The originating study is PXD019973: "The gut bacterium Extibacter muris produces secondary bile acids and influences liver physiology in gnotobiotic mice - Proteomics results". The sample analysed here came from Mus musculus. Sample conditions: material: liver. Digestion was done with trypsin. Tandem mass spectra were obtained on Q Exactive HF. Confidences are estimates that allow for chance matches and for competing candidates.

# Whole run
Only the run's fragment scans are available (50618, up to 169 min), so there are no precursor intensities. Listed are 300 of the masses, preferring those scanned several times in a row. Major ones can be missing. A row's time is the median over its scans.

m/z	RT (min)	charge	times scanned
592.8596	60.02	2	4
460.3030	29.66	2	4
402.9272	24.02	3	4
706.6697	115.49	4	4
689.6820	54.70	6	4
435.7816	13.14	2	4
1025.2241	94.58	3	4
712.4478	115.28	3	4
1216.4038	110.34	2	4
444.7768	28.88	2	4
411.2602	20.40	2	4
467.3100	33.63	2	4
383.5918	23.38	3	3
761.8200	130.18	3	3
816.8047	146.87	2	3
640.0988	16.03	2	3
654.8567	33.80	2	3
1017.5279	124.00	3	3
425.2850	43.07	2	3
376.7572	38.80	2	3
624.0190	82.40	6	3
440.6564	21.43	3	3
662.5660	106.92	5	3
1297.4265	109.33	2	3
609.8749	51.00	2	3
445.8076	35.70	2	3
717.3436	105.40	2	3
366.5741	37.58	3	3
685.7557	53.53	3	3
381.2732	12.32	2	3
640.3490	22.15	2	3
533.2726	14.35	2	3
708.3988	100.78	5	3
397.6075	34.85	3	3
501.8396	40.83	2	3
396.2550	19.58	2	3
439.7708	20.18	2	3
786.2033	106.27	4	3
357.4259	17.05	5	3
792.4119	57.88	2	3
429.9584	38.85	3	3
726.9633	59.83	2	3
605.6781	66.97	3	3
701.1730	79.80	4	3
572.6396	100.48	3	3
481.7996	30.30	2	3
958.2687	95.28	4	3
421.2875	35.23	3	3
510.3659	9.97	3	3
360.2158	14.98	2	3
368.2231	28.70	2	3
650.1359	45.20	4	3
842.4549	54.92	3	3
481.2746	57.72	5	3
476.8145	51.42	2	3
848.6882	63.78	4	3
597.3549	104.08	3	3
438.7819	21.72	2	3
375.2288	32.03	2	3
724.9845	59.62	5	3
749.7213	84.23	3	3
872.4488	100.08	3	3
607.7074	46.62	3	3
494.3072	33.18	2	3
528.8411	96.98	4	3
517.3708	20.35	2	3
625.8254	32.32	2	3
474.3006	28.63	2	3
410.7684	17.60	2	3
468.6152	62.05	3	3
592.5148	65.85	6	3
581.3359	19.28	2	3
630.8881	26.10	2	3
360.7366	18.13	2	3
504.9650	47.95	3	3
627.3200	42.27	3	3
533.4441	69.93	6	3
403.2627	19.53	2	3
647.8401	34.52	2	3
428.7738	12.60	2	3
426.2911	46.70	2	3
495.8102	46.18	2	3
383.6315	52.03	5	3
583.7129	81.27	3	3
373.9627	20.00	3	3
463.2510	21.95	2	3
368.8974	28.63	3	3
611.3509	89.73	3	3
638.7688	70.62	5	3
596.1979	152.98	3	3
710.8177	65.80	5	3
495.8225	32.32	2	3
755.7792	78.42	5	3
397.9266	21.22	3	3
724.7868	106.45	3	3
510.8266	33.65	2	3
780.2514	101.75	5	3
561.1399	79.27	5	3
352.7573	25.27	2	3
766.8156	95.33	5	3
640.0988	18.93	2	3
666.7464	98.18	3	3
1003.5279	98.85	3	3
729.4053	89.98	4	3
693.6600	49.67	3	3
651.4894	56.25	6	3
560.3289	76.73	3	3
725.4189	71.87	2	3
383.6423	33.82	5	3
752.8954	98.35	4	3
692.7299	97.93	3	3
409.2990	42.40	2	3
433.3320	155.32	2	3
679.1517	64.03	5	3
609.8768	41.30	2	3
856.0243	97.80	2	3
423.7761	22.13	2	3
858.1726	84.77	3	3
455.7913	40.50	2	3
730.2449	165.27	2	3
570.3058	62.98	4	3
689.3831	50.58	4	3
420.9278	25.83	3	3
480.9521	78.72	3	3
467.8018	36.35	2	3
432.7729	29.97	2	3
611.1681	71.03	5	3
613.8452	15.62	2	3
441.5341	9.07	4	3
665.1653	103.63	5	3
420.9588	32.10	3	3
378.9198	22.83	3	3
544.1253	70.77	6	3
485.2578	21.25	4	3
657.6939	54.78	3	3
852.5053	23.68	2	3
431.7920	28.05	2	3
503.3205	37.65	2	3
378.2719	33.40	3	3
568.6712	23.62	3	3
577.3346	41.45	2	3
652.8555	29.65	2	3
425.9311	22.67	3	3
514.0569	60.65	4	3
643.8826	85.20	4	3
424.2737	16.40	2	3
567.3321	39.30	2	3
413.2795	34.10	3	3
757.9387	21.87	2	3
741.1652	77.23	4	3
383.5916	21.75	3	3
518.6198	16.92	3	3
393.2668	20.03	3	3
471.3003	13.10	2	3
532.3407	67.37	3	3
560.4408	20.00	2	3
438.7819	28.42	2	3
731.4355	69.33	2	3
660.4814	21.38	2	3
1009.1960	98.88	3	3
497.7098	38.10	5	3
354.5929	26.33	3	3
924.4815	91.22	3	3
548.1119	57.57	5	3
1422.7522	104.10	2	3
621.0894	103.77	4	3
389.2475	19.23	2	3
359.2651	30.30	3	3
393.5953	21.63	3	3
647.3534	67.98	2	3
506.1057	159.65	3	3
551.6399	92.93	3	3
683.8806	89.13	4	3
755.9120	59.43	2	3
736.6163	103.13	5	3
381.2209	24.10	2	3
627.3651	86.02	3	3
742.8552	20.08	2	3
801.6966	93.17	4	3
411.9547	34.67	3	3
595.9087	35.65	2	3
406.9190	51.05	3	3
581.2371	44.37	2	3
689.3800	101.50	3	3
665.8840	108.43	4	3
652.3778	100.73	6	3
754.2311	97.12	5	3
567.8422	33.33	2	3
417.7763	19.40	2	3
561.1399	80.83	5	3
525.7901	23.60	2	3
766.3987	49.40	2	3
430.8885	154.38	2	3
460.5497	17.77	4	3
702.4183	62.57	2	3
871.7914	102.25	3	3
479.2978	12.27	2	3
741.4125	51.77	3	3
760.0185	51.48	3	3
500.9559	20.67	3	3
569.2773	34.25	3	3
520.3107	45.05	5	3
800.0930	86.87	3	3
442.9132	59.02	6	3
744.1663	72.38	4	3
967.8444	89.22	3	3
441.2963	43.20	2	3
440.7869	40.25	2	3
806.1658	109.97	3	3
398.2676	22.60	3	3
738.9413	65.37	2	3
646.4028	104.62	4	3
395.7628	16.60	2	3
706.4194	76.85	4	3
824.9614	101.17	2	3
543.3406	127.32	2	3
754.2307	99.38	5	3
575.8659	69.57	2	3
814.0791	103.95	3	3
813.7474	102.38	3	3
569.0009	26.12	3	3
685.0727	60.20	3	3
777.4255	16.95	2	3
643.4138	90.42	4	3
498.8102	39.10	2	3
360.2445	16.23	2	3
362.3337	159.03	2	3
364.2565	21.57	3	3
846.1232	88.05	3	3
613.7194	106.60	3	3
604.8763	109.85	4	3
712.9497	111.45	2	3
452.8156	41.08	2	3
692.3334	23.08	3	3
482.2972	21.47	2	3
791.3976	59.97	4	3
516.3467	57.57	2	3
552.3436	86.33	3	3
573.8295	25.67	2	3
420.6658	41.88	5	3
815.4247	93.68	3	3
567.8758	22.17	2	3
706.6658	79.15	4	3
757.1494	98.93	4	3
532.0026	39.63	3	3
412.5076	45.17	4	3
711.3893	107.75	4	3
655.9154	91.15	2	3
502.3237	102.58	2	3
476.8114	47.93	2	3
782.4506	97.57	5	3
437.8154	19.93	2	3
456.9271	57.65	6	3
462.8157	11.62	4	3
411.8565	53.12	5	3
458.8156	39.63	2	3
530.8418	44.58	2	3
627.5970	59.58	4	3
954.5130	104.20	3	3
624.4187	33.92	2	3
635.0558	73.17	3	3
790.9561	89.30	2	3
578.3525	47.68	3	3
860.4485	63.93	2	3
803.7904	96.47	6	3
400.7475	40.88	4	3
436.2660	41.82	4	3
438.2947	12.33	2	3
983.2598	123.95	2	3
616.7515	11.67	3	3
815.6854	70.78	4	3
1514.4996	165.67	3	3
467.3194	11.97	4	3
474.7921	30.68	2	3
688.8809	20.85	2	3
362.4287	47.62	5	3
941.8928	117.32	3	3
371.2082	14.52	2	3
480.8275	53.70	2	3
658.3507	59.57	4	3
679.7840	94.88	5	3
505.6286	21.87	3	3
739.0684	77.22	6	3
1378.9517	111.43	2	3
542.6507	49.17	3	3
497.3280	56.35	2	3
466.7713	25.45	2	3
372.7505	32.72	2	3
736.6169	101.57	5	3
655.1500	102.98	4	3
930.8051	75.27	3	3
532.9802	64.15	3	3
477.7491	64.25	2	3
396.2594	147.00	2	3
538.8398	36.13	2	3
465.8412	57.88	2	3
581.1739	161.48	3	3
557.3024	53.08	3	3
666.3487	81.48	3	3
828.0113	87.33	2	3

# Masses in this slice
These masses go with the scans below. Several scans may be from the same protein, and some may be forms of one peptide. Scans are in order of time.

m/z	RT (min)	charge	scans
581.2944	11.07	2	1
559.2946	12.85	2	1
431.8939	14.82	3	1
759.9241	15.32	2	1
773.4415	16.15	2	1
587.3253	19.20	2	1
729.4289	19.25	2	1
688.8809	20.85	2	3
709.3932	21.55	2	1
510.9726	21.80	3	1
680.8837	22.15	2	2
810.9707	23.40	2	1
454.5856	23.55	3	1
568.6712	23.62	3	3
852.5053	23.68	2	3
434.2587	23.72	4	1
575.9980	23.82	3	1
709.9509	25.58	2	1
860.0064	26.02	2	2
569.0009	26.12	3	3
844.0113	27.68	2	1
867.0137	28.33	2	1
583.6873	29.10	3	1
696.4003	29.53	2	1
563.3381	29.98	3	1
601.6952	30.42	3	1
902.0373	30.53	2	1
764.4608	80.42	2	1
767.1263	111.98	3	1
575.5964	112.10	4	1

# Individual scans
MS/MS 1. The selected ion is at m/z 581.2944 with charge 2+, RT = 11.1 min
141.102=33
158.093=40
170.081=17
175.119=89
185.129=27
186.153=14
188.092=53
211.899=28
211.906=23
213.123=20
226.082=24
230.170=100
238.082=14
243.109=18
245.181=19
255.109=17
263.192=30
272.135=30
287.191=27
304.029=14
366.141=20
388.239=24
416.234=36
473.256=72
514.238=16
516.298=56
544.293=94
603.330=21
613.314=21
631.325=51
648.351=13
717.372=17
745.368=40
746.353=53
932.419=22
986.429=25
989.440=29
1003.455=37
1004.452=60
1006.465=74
Peak labels:
y1 175.119
y7 746.353
b1 287.191
b2 416.234
b3 473.256
b4 544.293
b5 631.325
b6 745.368
y1-NH3 158.093
y2-NH3 272.135
y4-NH3 514.238
b5-H2O 613.314
a2 388.239
a4 516.298
a5 603.330
a6 717.372
internal NQ 243.109
intact tag 230.170
Possible sequences:
- (tmt)-GEGASNQNR (confidence 99%)
Protein: Ribosome-binding protein 1 (Rrbp1, Q99PL5)

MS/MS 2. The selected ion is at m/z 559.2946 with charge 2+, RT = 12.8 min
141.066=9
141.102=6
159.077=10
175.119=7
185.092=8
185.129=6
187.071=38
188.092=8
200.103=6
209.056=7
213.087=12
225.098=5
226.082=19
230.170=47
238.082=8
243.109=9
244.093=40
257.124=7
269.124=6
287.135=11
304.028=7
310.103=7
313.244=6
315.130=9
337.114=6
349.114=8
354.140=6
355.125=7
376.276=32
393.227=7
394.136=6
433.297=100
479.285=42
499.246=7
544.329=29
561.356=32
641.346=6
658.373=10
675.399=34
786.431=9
Peak labels:
y1 376.276
y2 433.297
y3 561.356
y4 675.399
b2 187.071
b3 244.093
b4 315.130
y3-NH3 544.329
y4-NH3 658.373
y5-NH3 786.431
b3-H2O 226.082
a2 159.077
a4 287.135
internal AQ 200.103
internal QN 243.109
internal GAQ 257.124
intact tag 230.170
Possible sequences:
- GEGAQNQGK(tmt) (confidence 99%)
Protein: Ribosome-binding protein 1 (Rrbp1, Q99PL5)

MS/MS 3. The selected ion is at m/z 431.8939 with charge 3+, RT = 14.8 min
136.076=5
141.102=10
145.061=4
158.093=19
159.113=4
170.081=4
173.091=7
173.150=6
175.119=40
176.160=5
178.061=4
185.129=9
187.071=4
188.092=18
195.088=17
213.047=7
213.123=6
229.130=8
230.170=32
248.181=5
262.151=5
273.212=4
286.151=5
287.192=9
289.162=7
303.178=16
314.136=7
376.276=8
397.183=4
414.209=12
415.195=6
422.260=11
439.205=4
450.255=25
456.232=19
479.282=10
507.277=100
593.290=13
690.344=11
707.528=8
Peak labels:
y1 175.119
y2 262.151
y4 456.232
y5 593.290
y6 690.344
b1 287.192
b2 450.255
b3 507.277
y1-NH3 158.093
y4-NH3 439.205
a2 422.260
a3 479.282
internal HG 195.088
internal YGPP 415.195
imm(Y) 136.076
intact tag 230.170
Possible sequences:
- (tmt)-GYGPPHGHSR (confidence 99%)
Protein: Histidine-rich glycoprotein (Hrg, Q9ESB3)

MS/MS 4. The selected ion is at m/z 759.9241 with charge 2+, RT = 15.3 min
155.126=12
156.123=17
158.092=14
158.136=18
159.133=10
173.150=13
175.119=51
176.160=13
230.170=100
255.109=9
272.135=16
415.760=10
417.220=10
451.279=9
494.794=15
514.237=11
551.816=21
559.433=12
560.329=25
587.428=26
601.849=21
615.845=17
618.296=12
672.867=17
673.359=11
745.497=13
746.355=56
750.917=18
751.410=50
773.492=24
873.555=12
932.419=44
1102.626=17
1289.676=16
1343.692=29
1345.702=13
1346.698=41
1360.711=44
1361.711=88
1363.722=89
Relative to scan 1, the neutral mass is about 357.26 Da heavier. Shared peaks include scan 1's y1 and y7. Moved by the same mass: scan 1's b2 to 773.492 (b3 here), b6 to 1102.626 (b7 here).
Peak labels:
y1 175.119
y3 417.220
y5 618.296
y7 746.355
y9 932.419
b1 587.428
b3 773.492
b5 2+ 451.279
b6 2+ 494.794
b7 1102.626
b7 2+ 551.816
b8 2+ 615.845
b9 2+ 672.867
y1-NH3 158.092
y2-NH3 272.135
y4-NH3 514.237
a1 559.433
a3 745.497
prec-H2O 2+ 750.917
prec-NH3 2+ 751.410
intact tag 230.170
Possible sequences:
- (tmt)-K(tmt)GEGASNQNR (confidence 99%)
Protein: Ribosome-binding protein 1 (Rrbp1, Q99PL5)

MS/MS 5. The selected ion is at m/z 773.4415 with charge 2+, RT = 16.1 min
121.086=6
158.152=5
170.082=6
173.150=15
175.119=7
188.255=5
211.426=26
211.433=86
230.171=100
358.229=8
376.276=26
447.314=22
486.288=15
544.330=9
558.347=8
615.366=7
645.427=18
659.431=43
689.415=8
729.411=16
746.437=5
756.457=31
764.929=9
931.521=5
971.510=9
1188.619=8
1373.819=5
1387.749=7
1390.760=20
Peak labels:
y1 376.276
y2 447.314
y4 689.415
y6 931.521
y9 1188.619
b3 544.330
b4 615.366
b5 729.411
b7 971.510
y3-NH3 558.347
prec-NH3 2+ 764.929
intact tag 230.171
Possible sequences:
- (tmt)-KGEANQNQAK(tmt) (confidence 60%)
- K(tmt)GEANQNQAK(tmt) (confidence 35%)
These differ only in where the modification sits.
Protein: Ribosome-binding protein 1 (Rrbp1, Q99PL5)

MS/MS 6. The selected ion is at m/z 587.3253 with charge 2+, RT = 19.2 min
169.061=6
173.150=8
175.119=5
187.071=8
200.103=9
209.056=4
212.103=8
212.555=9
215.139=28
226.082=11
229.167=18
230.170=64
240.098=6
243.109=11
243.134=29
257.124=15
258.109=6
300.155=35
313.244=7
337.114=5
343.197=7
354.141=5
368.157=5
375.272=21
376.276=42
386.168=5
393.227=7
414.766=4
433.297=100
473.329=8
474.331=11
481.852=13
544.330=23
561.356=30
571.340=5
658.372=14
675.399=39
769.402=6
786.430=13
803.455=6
Peak labels:
y1 376.276
y2 433.297
y3 561.356
y4 675.399
y5 803.455
b2 243.134
b3 300.155
y3-NH3 544.330
y4-NH3 658.372
y5-NH3 786.430
a2 215.139
internal EG-H2O 169.061
internal EG 187.071
internal AQ 200.103
internal EGA-H2O 240.098
internal QN 243.109
internal GAQ 257.124
internal EGA 258.109
internal EGAQ 386.168
intact tag 230.170
Possible sequences:
- IEGAQNQGK(tmt) (confidence 99%)
Protein: Ribosome-binding protein 1 (Rrbp1, Q99PL5)

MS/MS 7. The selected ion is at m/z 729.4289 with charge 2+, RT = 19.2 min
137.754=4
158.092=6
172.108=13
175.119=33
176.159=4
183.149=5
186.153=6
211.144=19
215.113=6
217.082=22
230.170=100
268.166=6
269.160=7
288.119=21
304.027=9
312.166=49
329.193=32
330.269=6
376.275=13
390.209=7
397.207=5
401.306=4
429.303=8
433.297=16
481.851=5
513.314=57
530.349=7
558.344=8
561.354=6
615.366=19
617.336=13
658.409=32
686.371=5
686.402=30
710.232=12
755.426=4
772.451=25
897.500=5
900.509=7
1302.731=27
Peak labels:
y1 376.275
y2 433.297
y3 561.354
y5 772.451
y7 900.509
b2 429.303
b3 558.344
b4 615.366
b5 686.402
b7 897.500
y5-NH3 755.426
a1 330.269
a2 401.306
a3 530.349
a5 658.409
intact tag 230.170
Possible sequences:
- K(tmt)AEGAPNQGK(tmt) (confidence 65%)
- (tmt)-KAEGAPNQGK(tmt) (confidence 30%)
These differ only in where the modification sits.
Protein: Ribosome-binding protein 1 (Rrbp1, Q99PL5)

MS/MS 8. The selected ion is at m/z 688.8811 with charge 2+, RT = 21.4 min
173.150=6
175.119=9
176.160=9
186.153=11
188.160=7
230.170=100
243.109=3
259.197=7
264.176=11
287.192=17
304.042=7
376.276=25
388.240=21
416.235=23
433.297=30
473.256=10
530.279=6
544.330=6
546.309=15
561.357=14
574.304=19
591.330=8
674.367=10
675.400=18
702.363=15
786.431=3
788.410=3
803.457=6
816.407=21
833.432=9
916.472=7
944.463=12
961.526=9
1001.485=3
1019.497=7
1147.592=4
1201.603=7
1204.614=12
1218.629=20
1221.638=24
Peak labels:
y1 376.276
y2 433.297
y3 561.357
y4 675.400
y5 803.457
y7 961.526
b1 287.192
b2 416.235
b3 473.256
b4 574.304
b5 702.363
b6 816.407
b7 944.463
b8 1001.485
y3-NH3 544.330
y5-NH3 786.431
a1 259.197
a2 388.240
a4 546.309
a5 674.367
a6 788.410
a7 916.472
internal QN 243.109
intact tag 230.170
Possible sequences:
- (tmt)-GEGTQNQGK(tmt) (confidence 99%)
Protein: Ribosome-binding protein 1 (Rrbp1, Q99PL5)

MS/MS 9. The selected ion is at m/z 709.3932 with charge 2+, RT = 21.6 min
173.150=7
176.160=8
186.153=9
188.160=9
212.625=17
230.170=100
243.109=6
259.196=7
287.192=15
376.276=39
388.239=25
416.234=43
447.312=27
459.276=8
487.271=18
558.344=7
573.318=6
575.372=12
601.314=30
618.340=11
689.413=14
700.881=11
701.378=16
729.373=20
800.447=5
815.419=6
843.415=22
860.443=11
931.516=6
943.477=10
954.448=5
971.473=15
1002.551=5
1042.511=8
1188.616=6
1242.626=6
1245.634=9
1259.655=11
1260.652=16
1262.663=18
Peak labels:
y1 376.276
y2 447.312
y3 575.372
y4 689.413
y6 931.516
y7 1002.551
b1 287.192
b2 416.234
b3 487.271
b4 601.314
b5 729.373
b6 843.415
b7 971.473
b8 1042.511
y3-NH3 558.344
y5-NH3 800.447
b7-NH3 954.448
a1 259.196
a2 388.239
a3 459.276
a4 573.318
a5 701.378
a6 815.419
a7 943.477
prec-NH3 2+ 700.881
internal NQ 243.109
intact tag 230.170
Possible sequences:
- (tmt)-GEANQNQAK(tmt) (confidence 99%)
Protein: Ribosome-binding protein 1 (Rrbp1, Q99PL5)

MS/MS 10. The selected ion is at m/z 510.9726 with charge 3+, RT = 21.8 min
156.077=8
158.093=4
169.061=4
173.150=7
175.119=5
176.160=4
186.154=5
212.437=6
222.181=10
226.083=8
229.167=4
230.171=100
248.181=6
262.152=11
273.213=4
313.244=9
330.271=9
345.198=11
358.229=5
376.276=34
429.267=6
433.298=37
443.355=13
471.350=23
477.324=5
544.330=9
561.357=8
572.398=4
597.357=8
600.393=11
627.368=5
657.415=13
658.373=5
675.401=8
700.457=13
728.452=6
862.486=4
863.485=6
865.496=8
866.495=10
Relative to scan 6, the neutral mass is about 357.26 Da heavier. Recurring here: scan 6's y1, y2, y3 and y4. Shifted by that mass: scan 6's b2 to 600.393 (b3 here), b3 to 657.415 (b4 here).
Peak labels:
y1 376.276
y2 433.298
y3 561.357
y4 675.401
b2 471.350
b3 600.393
b4 657.415
b5 728.452
y3-NH3 544.330
y4-NH3 658.373
a1 330.271
a2 443.355
a3 572.398
a5 700.457
intact tag 230.171
Possible sequences:
- K(tmt)IEGAQNQGK(tmt) (confidence 95%)
- (tmt)-KIEGAQNQGK(tmt) (confidence 5%)
These differ only in where the modification sits.
Protein: Ribosome-binding protein 1 (Rrbp1, Q99PL5)

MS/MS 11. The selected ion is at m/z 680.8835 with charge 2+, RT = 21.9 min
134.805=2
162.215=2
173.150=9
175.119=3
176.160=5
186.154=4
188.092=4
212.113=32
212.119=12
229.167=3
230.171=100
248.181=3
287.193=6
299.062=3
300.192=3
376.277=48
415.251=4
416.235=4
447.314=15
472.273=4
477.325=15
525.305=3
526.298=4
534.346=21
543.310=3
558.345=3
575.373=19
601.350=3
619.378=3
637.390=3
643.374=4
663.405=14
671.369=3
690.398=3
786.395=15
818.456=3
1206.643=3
Peak labels:
y1 376.277
y2 447.314
y3 575.373
y4 690.398
y5 818.456
b1 287.193
b2 415.251
b3 472.273
b4 543.310
b5 671.369
b6 786.395
y3-NH3 558.345
a5 643.374
intact tag 230.171
Possible sequences:
- (tmt)-GQGAQN(deam)QAK(tmt) (confidence 99%)
Protein: Ribosome-binding protein 1 (Rrbp1, Q99PL5)

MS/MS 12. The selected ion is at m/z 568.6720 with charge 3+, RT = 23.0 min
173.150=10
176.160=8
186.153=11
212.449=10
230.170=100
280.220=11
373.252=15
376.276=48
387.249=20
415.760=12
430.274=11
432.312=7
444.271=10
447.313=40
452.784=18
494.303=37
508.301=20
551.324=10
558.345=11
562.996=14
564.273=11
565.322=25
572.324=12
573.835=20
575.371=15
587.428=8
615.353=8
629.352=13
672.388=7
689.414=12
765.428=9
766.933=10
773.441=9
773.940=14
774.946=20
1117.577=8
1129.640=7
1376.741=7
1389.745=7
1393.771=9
Peak labels:
y1 376.276
y2 447.313
y3 575.371
y4 689.414
y9 1117.577
b1 587.428
b3 2+ 387.249
b4 2+ 415.760
b5 2+ 444.271
b6 2+ 508.301
b7 1129.640
b7 2+ 565.322
b8 2+ 629.352
y3-NH3 558.345
y4-NH3 672.388
prec-NH3 3+ 562.996
intact tag 230.170
Possible sequences:
- (tmt)-K(tmt)GEGGQNQAK(tmt) (confidence 99%)
Protein: Ribosome-binding protein 1 (Rrbp1, Q99PL5)

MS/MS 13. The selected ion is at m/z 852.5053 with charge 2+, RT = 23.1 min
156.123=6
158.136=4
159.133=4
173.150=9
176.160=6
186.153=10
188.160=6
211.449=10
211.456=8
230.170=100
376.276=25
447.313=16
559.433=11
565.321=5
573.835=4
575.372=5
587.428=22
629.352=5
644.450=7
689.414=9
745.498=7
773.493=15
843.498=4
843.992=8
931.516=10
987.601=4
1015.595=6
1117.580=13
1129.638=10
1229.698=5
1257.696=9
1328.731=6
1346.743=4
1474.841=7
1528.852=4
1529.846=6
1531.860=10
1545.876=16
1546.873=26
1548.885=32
Same neutral mass as scan 12, in a different charge state and at about the same time. The peaks in common include scan 12's b7, b7 2+, b8 2+, y1, y2, y3, y4 and y9.
Peak labels:
y1 376.276
y2 447.313
y3 575.372
y4 689.414
y7 931.516
y9 1117.580
b1 587.428
b2 644.450
b3 773.493
b6 1015.595
b7 1129.638
b7 2+ 565.321
b8 1257.696
b8 2+ 629.352
b9 1328.731
a1 559.433
a3 745.498
a6 987.601
a8 1229.698
prec-H2O 2+ 843.498
prec-NH3 2+ 843.992
intact tag 230.170
Possible sequences:
- (tmt)-K(tmt)GEGGQNQAK(tmt) (confidence 99%)
Protein: Ribosome-binding protein 1 (Rrbp1, Q99PL5)

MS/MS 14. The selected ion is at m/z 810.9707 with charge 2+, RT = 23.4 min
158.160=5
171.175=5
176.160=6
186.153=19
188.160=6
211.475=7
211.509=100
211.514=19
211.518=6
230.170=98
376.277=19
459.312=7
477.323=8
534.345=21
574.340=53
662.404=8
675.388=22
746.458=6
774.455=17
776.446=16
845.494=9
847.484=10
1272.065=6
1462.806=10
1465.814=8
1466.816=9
Peak labels:
y1 376.277
y2 477.323
y3 534.345
y4 662.404
y5 776.446
y6 847.484
b2 459.312
b3 574.340
b4 675.388
b5 774.455
b6 845.494
a5 746.458
intact tag 230.170
Possible sequences:
- K(tmt)TDTVANQGTK(tmt) (confidence 95%)
- (tmt)-KTDTVANQGTK(tmt) (confidence 5%)
These differ only in where the modification sits.
Protein: Ribosome-binding protein 1 (Rrbp1, Q99PL5)

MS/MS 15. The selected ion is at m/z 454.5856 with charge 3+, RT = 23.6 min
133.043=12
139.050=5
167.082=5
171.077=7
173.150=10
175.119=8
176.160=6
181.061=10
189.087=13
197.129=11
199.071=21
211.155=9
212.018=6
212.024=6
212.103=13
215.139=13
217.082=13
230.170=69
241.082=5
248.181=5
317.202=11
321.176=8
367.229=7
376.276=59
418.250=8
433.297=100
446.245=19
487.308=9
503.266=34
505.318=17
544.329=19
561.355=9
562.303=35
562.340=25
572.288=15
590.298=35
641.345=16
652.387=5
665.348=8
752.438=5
Peak labels:
y1 376.276
y2 433.297
y3 561.355
b1 317.202
b2 446.245
b3 503.266
b4 590.298
y3-NH3 544.329
b4-H2O 572.288
a2 418.250
a4 562.303
internal PN 212.103
intact tag 230.170
Possible sequences:
- (tmt)-SEGSPNQGK(tmt) (confidence 99%)
Protein: Ribosome-binding protein 1 (Rrbp1, Q99PL5)

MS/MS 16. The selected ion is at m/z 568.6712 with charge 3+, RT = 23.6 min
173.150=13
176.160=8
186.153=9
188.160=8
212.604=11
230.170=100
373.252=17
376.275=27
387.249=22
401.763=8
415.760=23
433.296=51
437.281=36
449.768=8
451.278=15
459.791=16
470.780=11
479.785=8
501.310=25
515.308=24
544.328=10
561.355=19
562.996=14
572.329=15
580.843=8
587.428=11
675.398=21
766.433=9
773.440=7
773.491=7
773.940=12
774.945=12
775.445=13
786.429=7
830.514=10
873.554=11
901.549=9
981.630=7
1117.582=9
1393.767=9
Compared with scan 2, this peptide measures about 586.42 Da heavier. Shared peaks include that scan's y1, y2, y3 and y4. Shifted by that mass: that scan's b2 to 773.491 (b3 here), b3 to 830.514 (b4 here), b4 to 901.549 (b5 here).
Peak labels:
y1 376.275
y2 433.296
y3 561.355
y4 675.398
y9 1117.582
b1 587.428
b3 773.491
b3 2+ 387.249
b4 830.514
b4 2+ 415.760
b5 901.549
b5 2+ 451.278
b6 2+ 515.308
b7 2+ 572.329
y3-NH3 544.328
y5-NH3 786.429
a5 873.554
prec-NH3 3+ 562.996
intact tag 230.170
Possible sequences:
- (tmt)-K(tmt)GEGAQNQGK(tmt) (confidence 99%)
Protein: Ribosome-binding protein 1 (Rrbp1, Q99PL5)

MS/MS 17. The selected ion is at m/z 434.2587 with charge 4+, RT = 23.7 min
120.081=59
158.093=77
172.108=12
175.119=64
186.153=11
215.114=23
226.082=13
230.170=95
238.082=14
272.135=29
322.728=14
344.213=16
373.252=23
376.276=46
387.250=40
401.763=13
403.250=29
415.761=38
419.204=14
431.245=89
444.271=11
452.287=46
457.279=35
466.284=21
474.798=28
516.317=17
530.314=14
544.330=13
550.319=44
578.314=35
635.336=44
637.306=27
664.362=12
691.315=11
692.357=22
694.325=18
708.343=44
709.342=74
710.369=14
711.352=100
Peak labels:
y1 376.276
b2 2+ 322.728
b3 2+ 387.250
b4 2+ 415.761
b5 2+ 466.284
b6 2+ 530.314
y3-NH3 544.330
b5-H2O 2+ 457.279
intact tag 230.170
Possible sequences:
- (tmt)-K(tmt)GEGTQNQGK(tmt) (confidence 98%)
Protein: Ribosome-binding protein 1 (Rrbp1, Q99PL5)

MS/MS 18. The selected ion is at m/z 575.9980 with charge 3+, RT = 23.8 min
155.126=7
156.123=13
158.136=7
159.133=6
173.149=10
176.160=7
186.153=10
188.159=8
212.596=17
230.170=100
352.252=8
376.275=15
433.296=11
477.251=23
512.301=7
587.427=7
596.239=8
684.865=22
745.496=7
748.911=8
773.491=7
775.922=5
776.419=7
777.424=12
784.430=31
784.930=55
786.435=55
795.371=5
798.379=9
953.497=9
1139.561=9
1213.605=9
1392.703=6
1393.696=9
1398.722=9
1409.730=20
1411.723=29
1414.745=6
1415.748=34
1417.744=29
Peak labels: no ion series assigned
Possible sequences: unassigned

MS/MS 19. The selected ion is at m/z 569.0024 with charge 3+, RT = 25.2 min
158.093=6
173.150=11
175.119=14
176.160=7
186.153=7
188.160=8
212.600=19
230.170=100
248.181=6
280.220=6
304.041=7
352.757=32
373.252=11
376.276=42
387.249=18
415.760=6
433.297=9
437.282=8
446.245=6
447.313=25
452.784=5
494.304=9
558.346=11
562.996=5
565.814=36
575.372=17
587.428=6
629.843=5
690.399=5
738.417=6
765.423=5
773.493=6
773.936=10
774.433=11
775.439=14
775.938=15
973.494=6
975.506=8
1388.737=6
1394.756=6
Relative to scan 13, the neutral mass is about 0.99 Da heavier. Shared peaks include that scan's b1, b3, y1, y2 and y3. Moved by the same mass, divided by the ion's charge: that scan's b7 2+ to 565.814, b8 2+ to 629.843, y4 to 690.399.
Peak labels:
y1 376.276
y2 447.313
y3 575.372
y4 690.399
b1 587.428
b3 773.493
b3 2+ 387.249
b4 2+ 415.760
b7 2+ 565.814
b8 2+ 629.843
y3-NH3 558.346
prec-H2O 3+ 562.996
intact tag 230.170
Possible sequences:
- (tmt)-K(tmt)GEGGQN(deam)QAK(tmt) (confidence 99%)
Protein: Ribosome-binding protein 1 (Rrbp1, Q99PL5)

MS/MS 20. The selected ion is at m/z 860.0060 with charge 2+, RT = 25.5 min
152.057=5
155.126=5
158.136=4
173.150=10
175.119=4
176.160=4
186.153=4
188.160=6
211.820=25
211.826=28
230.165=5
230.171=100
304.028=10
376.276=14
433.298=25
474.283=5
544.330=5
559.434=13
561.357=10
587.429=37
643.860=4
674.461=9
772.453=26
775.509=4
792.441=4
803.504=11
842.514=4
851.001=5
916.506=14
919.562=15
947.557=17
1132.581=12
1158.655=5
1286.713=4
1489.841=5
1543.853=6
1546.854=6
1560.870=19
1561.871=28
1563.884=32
Relative to scan 15, the neutral mass is about 357.26 Da heavier. The peaks in common include that scan's y1, y2 and y3. Moved by the same mass: scan 15's b1 to 674.461 (b2 here), b2 to 803.504 (b3 here), b4 to 947.557 (b5 here).
Peak labels:
y1 376.276
y2 433.298
y3 561.357
y5 772.453
y7 916.506
y9 1132.581
b1 587.429
b2 674.461
b3 803.504
b5 947.557
b5 2+ 474.283
b7 1158.655
b8 1286.713
b8 2+ 643.860
y3-NH3 544.330
b4-H2O 842.514
a1 559.434
a3 775.509
a5 919.562
prec-H2O 2+ 851.001
intact tag 230.171
Possible sequences:
- (tmt)-K(tmt)SEGSPNQGK(tmt) (confidence 99%)
Protein: Ribosome-binding protein 1 (Rrbp1, Q99PL5)

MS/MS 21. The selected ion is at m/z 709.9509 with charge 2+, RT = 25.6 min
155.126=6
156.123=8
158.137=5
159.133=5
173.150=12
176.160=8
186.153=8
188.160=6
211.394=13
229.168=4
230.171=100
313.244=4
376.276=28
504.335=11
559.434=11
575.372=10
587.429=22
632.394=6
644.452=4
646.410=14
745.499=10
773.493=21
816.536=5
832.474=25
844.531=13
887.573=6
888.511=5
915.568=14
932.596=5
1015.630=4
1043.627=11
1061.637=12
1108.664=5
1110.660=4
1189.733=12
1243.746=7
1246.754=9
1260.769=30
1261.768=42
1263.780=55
Peak labels:
y1 376.276
y2 504.335
y3 575.372
y4 646.410
y6 832.474
b1 587.429
b2 644.452
b3 773.493
b4 844.531
b5 915.568
b6 1043.627
a1 559.434
a3 745.499
a4 816.536
a5 887.573
a6 1015.630
intact tag 230.171
Possible sequences:
- (tmt)-K(tmt)GEAAQK(tmt) (confidence 99%)
Protein: Ribosome-binding protein 1 (Rrbp1, Q99PL5)

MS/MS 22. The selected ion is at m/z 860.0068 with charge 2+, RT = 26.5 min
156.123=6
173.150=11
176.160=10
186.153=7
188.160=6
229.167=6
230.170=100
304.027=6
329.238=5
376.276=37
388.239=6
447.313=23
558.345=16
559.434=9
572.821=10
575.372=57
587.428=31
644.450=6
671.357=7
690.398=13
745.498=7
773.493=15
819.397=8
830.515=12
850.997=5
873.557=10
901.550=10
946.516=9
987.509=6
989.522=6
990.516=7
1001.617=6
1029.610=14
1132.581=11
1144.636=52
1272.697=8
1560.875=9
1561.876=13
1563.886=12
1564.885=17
Peak labels:
y1 376.276
y2 447.313
y3 575.372
y4 690.398
y7 946.516
y9 1132.581
b1 587.428
b2 644.450
b3 773.493
b4 830.515
b5 901.550
b6 1029.610
b7 1144.636
b7 2+ 572.821
b8 1272.697
y3-NH3 558.345
a1 559.434
a3 745.498
a5 873.557
a6 1001.617
prec-H2O 2+ 850.997
intact tag 230.170
Possible sequences:
- (tmt)-K(tmt)GEGAQN(deam)QAK(tmt) (confidence 99%)
Protein: Ribosome-binding protein 1 (Rrbp1, Q99PL5)

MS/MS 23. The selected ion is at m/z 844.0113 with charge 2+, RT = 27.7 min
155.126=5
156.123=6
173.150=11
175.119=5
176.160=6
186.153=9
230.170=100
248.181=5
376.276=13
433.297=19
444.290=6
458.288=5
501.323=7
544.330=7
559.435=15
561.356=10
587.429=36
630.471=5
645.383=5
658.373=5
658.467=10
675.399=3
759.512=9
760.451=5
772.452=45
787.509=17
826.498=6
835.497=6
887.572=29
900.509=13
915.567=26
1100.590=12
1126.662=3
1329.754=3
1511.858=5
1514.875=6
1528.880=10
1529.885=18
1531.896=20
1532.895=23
Peak labels:
y1 376.276
y2 433.297
y3 561.356
y4 675.399
y5 772.452
y7 900.509
y9 1100.590
b1 587.429
b2 658.467
b3 787.509
b5 915.567
b5 2+ 458.288
b7 1126.662
y3-NH3 544.330
y4-NH3 658.373
a1 559.435
a2 630.471
a3 759.512
a5 887.572
prec-NH3 2+ 835.497
intact tag 230.170
Possible sequences:
- (tmt)-K(tmt)AEGAPNQGK(tmt) (confidence 99%)
Protein: Ribosome-binding protein 1 (Rrbp1, Q99PL5)

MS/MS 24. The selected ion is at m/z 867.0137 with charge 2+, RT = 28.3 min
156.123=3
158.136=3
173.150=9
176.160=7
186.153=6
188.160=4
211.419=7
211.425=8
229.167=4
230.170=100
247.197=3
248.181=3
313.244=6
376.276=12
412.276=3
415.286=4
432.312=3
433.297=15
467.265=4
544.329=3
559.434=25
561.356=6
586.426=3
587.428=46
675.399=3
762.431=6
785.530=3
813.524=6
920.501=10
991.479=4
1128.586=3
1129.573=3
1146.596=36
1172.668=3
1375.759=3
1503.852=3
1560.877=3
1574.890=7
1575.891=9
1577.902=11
Peak labels:
y1 376.276
y2 433.297
y3 561.356
y4 675.399
y5 762.431
y7 920.501
y9 1146.596
b1 587.428
b3 813.524
b7 1172.668
y2-H2O 415.286
y3-NH3 544.329
y9-H2O 1128.586
y9-NH3 1129.573
a1 559.434
a3 785.530
intact tag 230.170
Possible sequences:
- (tmt)-K(tmt)PEGTSNQGK(tmt) (confidence 99%)
Protein: Ribosome-binding protein 1 (Rrbp1, Q99PL5)

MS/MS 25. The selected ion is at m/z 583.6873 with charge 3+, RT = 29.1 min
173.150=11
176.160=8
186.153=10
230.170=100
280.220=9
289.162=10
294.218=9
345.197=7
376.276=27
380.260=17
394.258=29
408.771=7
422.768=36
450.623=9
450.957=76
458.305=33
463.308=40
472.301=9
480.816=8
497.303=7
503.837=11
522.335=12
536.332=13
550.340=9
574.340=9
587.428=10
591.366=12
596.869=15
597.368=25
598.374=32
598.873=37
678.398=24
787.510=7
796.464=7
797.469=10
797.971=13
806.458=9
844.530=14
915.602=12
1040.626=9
Peak labels:
y1 376.276
y2 463.308
y3 591.366
y4 678.398
y5 806.458
b1 587.428
b1 2+ 294.218
b3 787.510
b3 2+ 394.258
b4 844.530
b4 2+ 422.768
b5 2+ 472.301
b6 2+ 536.332
y3-NH3 574.340
intact tag 230.170
Possible sequences:
- (tmt)-K(tmt)AEGVQSQSK(tmt) (confidence 99%)
Protein: Ribosome-binding protein 1 (Rrbp1, Q99PL5)

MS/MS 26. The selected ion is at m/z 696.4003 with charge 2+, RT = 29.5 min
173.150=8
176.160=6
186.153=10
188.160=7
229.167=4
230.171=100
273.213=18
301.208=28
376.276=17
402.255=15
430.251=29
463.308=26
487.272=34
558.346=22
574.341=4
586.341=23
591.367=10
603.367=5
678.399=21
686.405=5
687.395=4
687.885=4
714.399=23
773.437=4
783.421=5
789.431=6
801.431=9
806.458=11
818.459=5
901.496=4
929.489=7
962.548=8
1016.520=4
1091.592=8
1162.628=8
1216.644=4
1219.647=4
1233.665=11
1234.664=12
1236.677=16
Relative to scan 25, this peptide measures about 357.25 Da lighter. The peaks in common include scan 25's y1, y2, y3, y4 and y5. Shifted by that mass: scan 25's b3 to 430.251 (b2 here), b4 to 487.272 (b3 here).
Peak labels:
y1 376.276
y2 463.308
y3 591.367
y4 678.399
y5 806.458
y7 962.548
y8 1091.592
b1 301.208
b2 430.251
b3 487.272
b4 586.341
b5 714.399
b6 801.431
b7 929.489
b8 1016.520
y3-NH3 574.341
y5-NH3 789.431
b6-H2O 783.421
a1 273.213
a2 402.255
a4 558.346
a5 686.405
a6 773.437
a7 901.496
prec-H2O 2+ 687.395
prec-NH3 2+ 687.885
intact tag 230.171
Possible sequences:
- (tmt)-AEGVQSQSK(tmt) (confidence 99%)
Protein: Ribosome-binding protein 1 (Rrbp1, Q99PL5)

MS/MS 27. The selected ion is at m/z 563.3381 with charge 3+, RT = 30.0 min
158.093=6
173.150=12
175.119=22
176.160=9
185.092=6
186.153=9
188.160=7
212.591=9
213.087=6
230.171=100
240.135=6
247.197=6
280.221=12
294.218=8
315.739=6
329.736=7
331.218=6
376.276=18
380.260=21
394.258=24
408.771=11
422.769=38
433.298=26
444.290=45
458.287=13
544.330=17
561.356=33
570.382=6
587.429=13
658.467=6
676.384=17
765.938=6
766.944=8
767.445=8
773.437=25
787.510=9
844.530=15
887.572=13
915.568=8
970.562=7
Against scan 23, this peptide measures about 0.98 Da heavier. Recurring here: scan 23's b1, b2, b3, b5, b5 2+, y1, y2 and y3. Moved by the same mass: scan 23's y4 to 676.384, y5 to 773.437.
Peak labels:
y1 376.276
y2 433.298
y3 561.356
y4 676.384
y5 773.437
b1 587.429
b1 2+ 294.218
b2 658.467
b2 2+ 329.736
b3 787.510
b3 2+ 394.258
b4 844.530
b4 2+ 422.769
b5 915.568
b5 2+ 458.287
y3-NH3 544.330
a5 887.572
internal PN(deam)-CO 185.092
internal PN(deam) 213.087
intact tag 230.171
Possible sequences:
- (tmt)-K(tmt)AEGAPN(deam)QGK(tmt) (confidence 99%)
Protein: Ribosome-binding protein 1 (Rrbp1, Q99PL5)

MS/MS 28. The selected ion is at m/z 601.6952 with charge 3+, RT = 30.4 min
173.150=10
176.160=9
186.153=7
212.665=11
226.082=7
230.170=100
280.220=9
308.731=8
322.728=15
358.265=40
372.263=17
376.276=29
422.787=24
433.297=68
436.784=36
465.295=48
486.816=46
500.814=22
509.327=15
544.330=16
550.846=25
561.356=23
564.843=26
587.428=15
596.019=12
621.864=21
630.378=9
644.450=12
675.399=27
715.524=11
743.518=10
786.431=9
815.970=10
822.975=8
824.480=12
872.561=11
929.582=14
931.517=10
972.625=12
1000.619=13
Peak labels:
y1 376.276
y2 433.297
y3 561.356
y4 675.399
y7 931.517
b1 587.428
b2 644.450
b2 2+ 322.728
b3 743.518
b3 2+ 372.263
b4 872.561
b4 2+ 436.784
b5 929.582
b5 2+ 465.295
b6 1000.619
b6 2+ 500.814
b7 2+ 564.843
b8 2+ 621.864
y1-H2O 358.265
y3-NH3 544.330
y5-NH3 786.431
a3 715.524
a6 972.625
prec-NH3 3+ 596.019
intact tag 230.170
Possible sequences:
- (tmt)-K(tmt)GVEGAQNQGK(tmt) (confidence 99%)
Protein: Ribosome-binding protein 1 (Rrbp1, Q99PL5)

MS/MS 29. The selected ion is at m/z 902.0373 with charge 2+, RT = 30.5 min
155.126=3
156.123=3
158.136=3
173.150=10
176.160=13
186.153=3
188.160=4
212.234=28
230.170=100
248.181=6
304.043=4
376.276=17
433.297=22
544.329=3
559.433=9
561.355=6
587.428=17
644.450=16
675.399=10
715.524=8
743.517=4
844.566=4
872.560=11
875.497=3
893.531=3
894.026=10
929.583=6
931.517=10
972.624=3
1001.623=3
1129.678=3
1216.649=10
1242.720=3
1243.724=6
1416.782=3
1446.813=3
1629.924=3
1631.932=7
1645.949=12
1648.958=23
Same neutral mass as scan 28, in a different charge state and at about the same time. Recurring here: that scan's b3, b4, b5, y1, y2, y3, y4 and y7.
Peak labels:
y1 376.276
y2 433.297
y3 561.355
y4 675.399
y7 931.517
y10 1216.649
b1 587.428
b2 644.450
b3 743.517
b4 872.560
b5 929.583
b8 1242.720
y3-NH3 544.329
a1 559.433
a3 715.524
a4 844.566
prec-NH3 2+ 893.531
intact tag 230.170
Possible sequences:
- (tmt)-K(tmt)GVEGAQNQGK(tmt) (confidence 99%)
Protein: Ribosome-binding protein 1 (Rrbp1, Q99PL5)

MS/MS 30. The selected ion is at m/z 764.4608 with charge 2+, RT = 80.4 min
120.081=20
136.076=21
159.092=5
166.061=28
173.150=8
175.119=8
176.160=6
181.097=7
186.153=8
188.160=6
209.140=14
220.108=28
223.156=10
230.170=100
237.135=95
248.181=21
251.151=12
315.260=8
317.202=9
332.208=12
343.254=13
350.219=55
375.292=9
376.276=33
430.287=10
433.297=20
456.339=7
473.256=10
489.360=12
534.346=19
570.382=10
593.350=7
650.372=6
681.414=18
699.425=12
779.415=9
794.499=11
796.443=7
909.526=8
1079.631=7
Peak labels: no ion series assigned
Possible sequences: no reliable match

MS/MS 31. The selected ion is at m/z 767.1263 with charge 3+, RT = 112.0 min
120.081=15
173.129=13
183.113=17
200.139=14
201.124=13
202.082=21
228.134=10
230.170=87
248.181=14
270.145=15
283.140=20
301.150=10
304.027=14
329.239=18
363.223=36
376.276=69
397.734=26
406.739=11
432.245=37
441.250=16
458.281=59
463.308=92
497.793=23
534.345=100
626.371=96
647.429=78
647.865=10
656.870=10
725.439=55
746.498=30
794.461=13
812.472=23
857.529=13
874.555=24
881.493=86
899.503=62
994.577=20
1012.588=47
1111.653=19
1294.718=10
Peak labels:
y1 376.276
y2 463.308
y3 534.345
y4 647.429
y5 746.498
y6 874.555
b1 329.239
b2 458.281
b4 626.371
b5 725.439
b6 812.472
b7 899.503
b8 1012.588
b9 1111.653
y6-NH3 857.529
b6-H2O 794.461
b7-H2O 881.493
b8-H2O 994.577
b11-H2O 1294.718
internal SI-CO 173.129
internal SI-H2O 183.113
internal QV-CO 200.139
internal SI 201.124
internal NS 202.082
internal QV 228.134
internal VNS-H2O 283.140
internal VNS 301.150
intact tag 230.170
Possible sequences:
- (tmt)-VEPAVSSIVNSIQVLASK(tmt) (confidence 99%)
Protein: Ribosome-binding protein 1 (Rrbp1, Q99PL5)

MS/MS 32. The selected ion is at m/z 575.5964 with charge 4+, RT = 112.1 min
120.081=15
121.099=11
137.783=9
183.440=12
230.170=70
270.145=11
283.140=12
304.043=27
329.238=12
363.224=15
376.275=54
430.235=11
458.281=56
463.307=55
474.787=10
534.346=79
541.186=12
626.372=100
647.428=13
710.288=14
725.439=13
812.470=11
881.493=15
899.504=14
The same neutral mass as scan 31, in a different charge state and at about the same time. Shared peaks include scan 31's b4, b5, b6, b7, y1, y2, y3 and y4.
Peak labels:
y1 376.275
y2 463.307
y3 534.346
y4 647.428
b1 329.238
b2 458.281
b4 626.372
b5 725.439
b6 812.470
b7 899.504
b7-H2O 881.493
intact tag 230.170
Possible sequences:
- (tmt)-VEPAVSSIVNSIQVLASK(tmt) (confidence 99%)
Protein: Ribosome-binding protein 1 (Rrbp1, Q99PL5)

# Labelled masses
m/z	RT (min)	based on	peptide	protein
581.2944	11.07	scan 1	(tmt)-GEGASNQNR	Rrbp1
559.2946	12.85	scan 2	GEGAQNQGK(tmt)	Rrbp1
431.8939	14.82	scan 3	(tmt)-GYGPPHGHSR	Hrg
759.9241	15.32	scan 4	(tmt)-K(tmt)GEGASNQNR	Rrbp1
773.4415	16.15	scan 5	(tmt)-KGEANQNQAK(tmt) (site uncertain)	Rrbp1
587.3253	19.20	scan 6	IEGAQNQGK(tmt)	Rrbp1
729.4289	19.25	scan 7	K(tmt)AEGAPNQGK(tmt) (site uncertain)	Rrbp1
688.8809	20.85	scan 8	(tmt)-GEGTQNQGK(tmt)	Rrbp1
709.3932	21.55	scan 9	(tmt)-GEANQNQAK(tmt)	Rrbp1
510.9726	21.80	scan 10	K(tmt)IEGAQNQGK(tmt) (site uncertain)	Rrbp1
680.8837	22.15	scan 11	(tmt)-GQGAQN(deam)QAK(tmt)	Rrbp1
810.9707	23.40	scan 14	K(tmt)TDTVANQGTK(tmt) (site uncertain)	Rrbp1
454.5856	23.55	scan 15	(tmt)-SEGSPNQGK(tmt)	Rrbp1
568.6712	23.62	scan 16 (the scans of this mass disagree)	(tmt)-K(tmt)GEGAQNQGK(tmt)	Rrbp1
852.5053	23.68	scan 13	(tmt)-K(tmt)GEGGQNQAK(tmt)	Rrbp1
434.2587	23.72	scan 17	(tmt)-K(tmt)GEGTQNQGK(tmt)	Rrbp1
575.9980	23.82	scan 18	no label	-
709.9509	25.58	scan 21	(tmt)-K(tmt)GEAAQK(tmt)	Rrbp1
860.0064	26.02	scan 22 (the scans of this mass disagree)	(tmt)-K(tmt)GEGAQN(deam)QAK(tmt)	Rrbp1
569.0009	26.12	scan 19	(tmt)-K(tmt)GEGGQN(deam)QAK(tmt)	Rrbp1
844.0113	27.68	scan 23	(tmt)-K(tmt)AEGAPNQGK(tmt)	Rrbp1
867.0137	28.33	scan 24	(tmt)-K(tmt)PEGTSNQGK(tmt)	Rrbp1
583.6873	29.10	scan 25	(tmt)-K(tmt)AEGVQSQSK(tmt)	Rrbp1
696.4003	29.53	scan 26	(tmt)-AEGVQSQSK(tmt)	Rrbp1
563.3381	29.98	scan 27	(tmt)-K(tmt)AEGAPN(deam)QGK(tmt)	Rrbp1
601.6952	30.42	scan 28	(tmt)-K(tmt)GVEGAQNQGK(tmt)	Rrbp1
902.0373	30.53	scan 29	(tmt)-K(tmt)GVEGAQNQGK(tmt)	Rrbp1
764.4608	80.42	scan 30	no label	-
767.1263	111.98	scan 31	(tmt)-VEPAVSSIVNSIQVLASK(tmt)	Rrbp1
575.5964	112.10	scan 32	(tmt)-VEPAVSSIVNSIQVLASK(tmt)	Rrbp1

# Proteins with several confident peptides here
- Scans 1, 2, 4, 5, 6, 7, 8, 9, 10, 11, 12, 13, 14, 15, 16, 17, 19, 20, 21, 22, 23, 24, 25, 26, 27, 28, 29, 31 and 32: 23 peptides of Ribosome-binding protein 1 (Rrbp1, Q99PL5). These scans cover residues 149-166, 201-229, 260-269, 380-400, 421-427, 431-450, 702-721, 732-752 and 762-781 of its 1605 residues.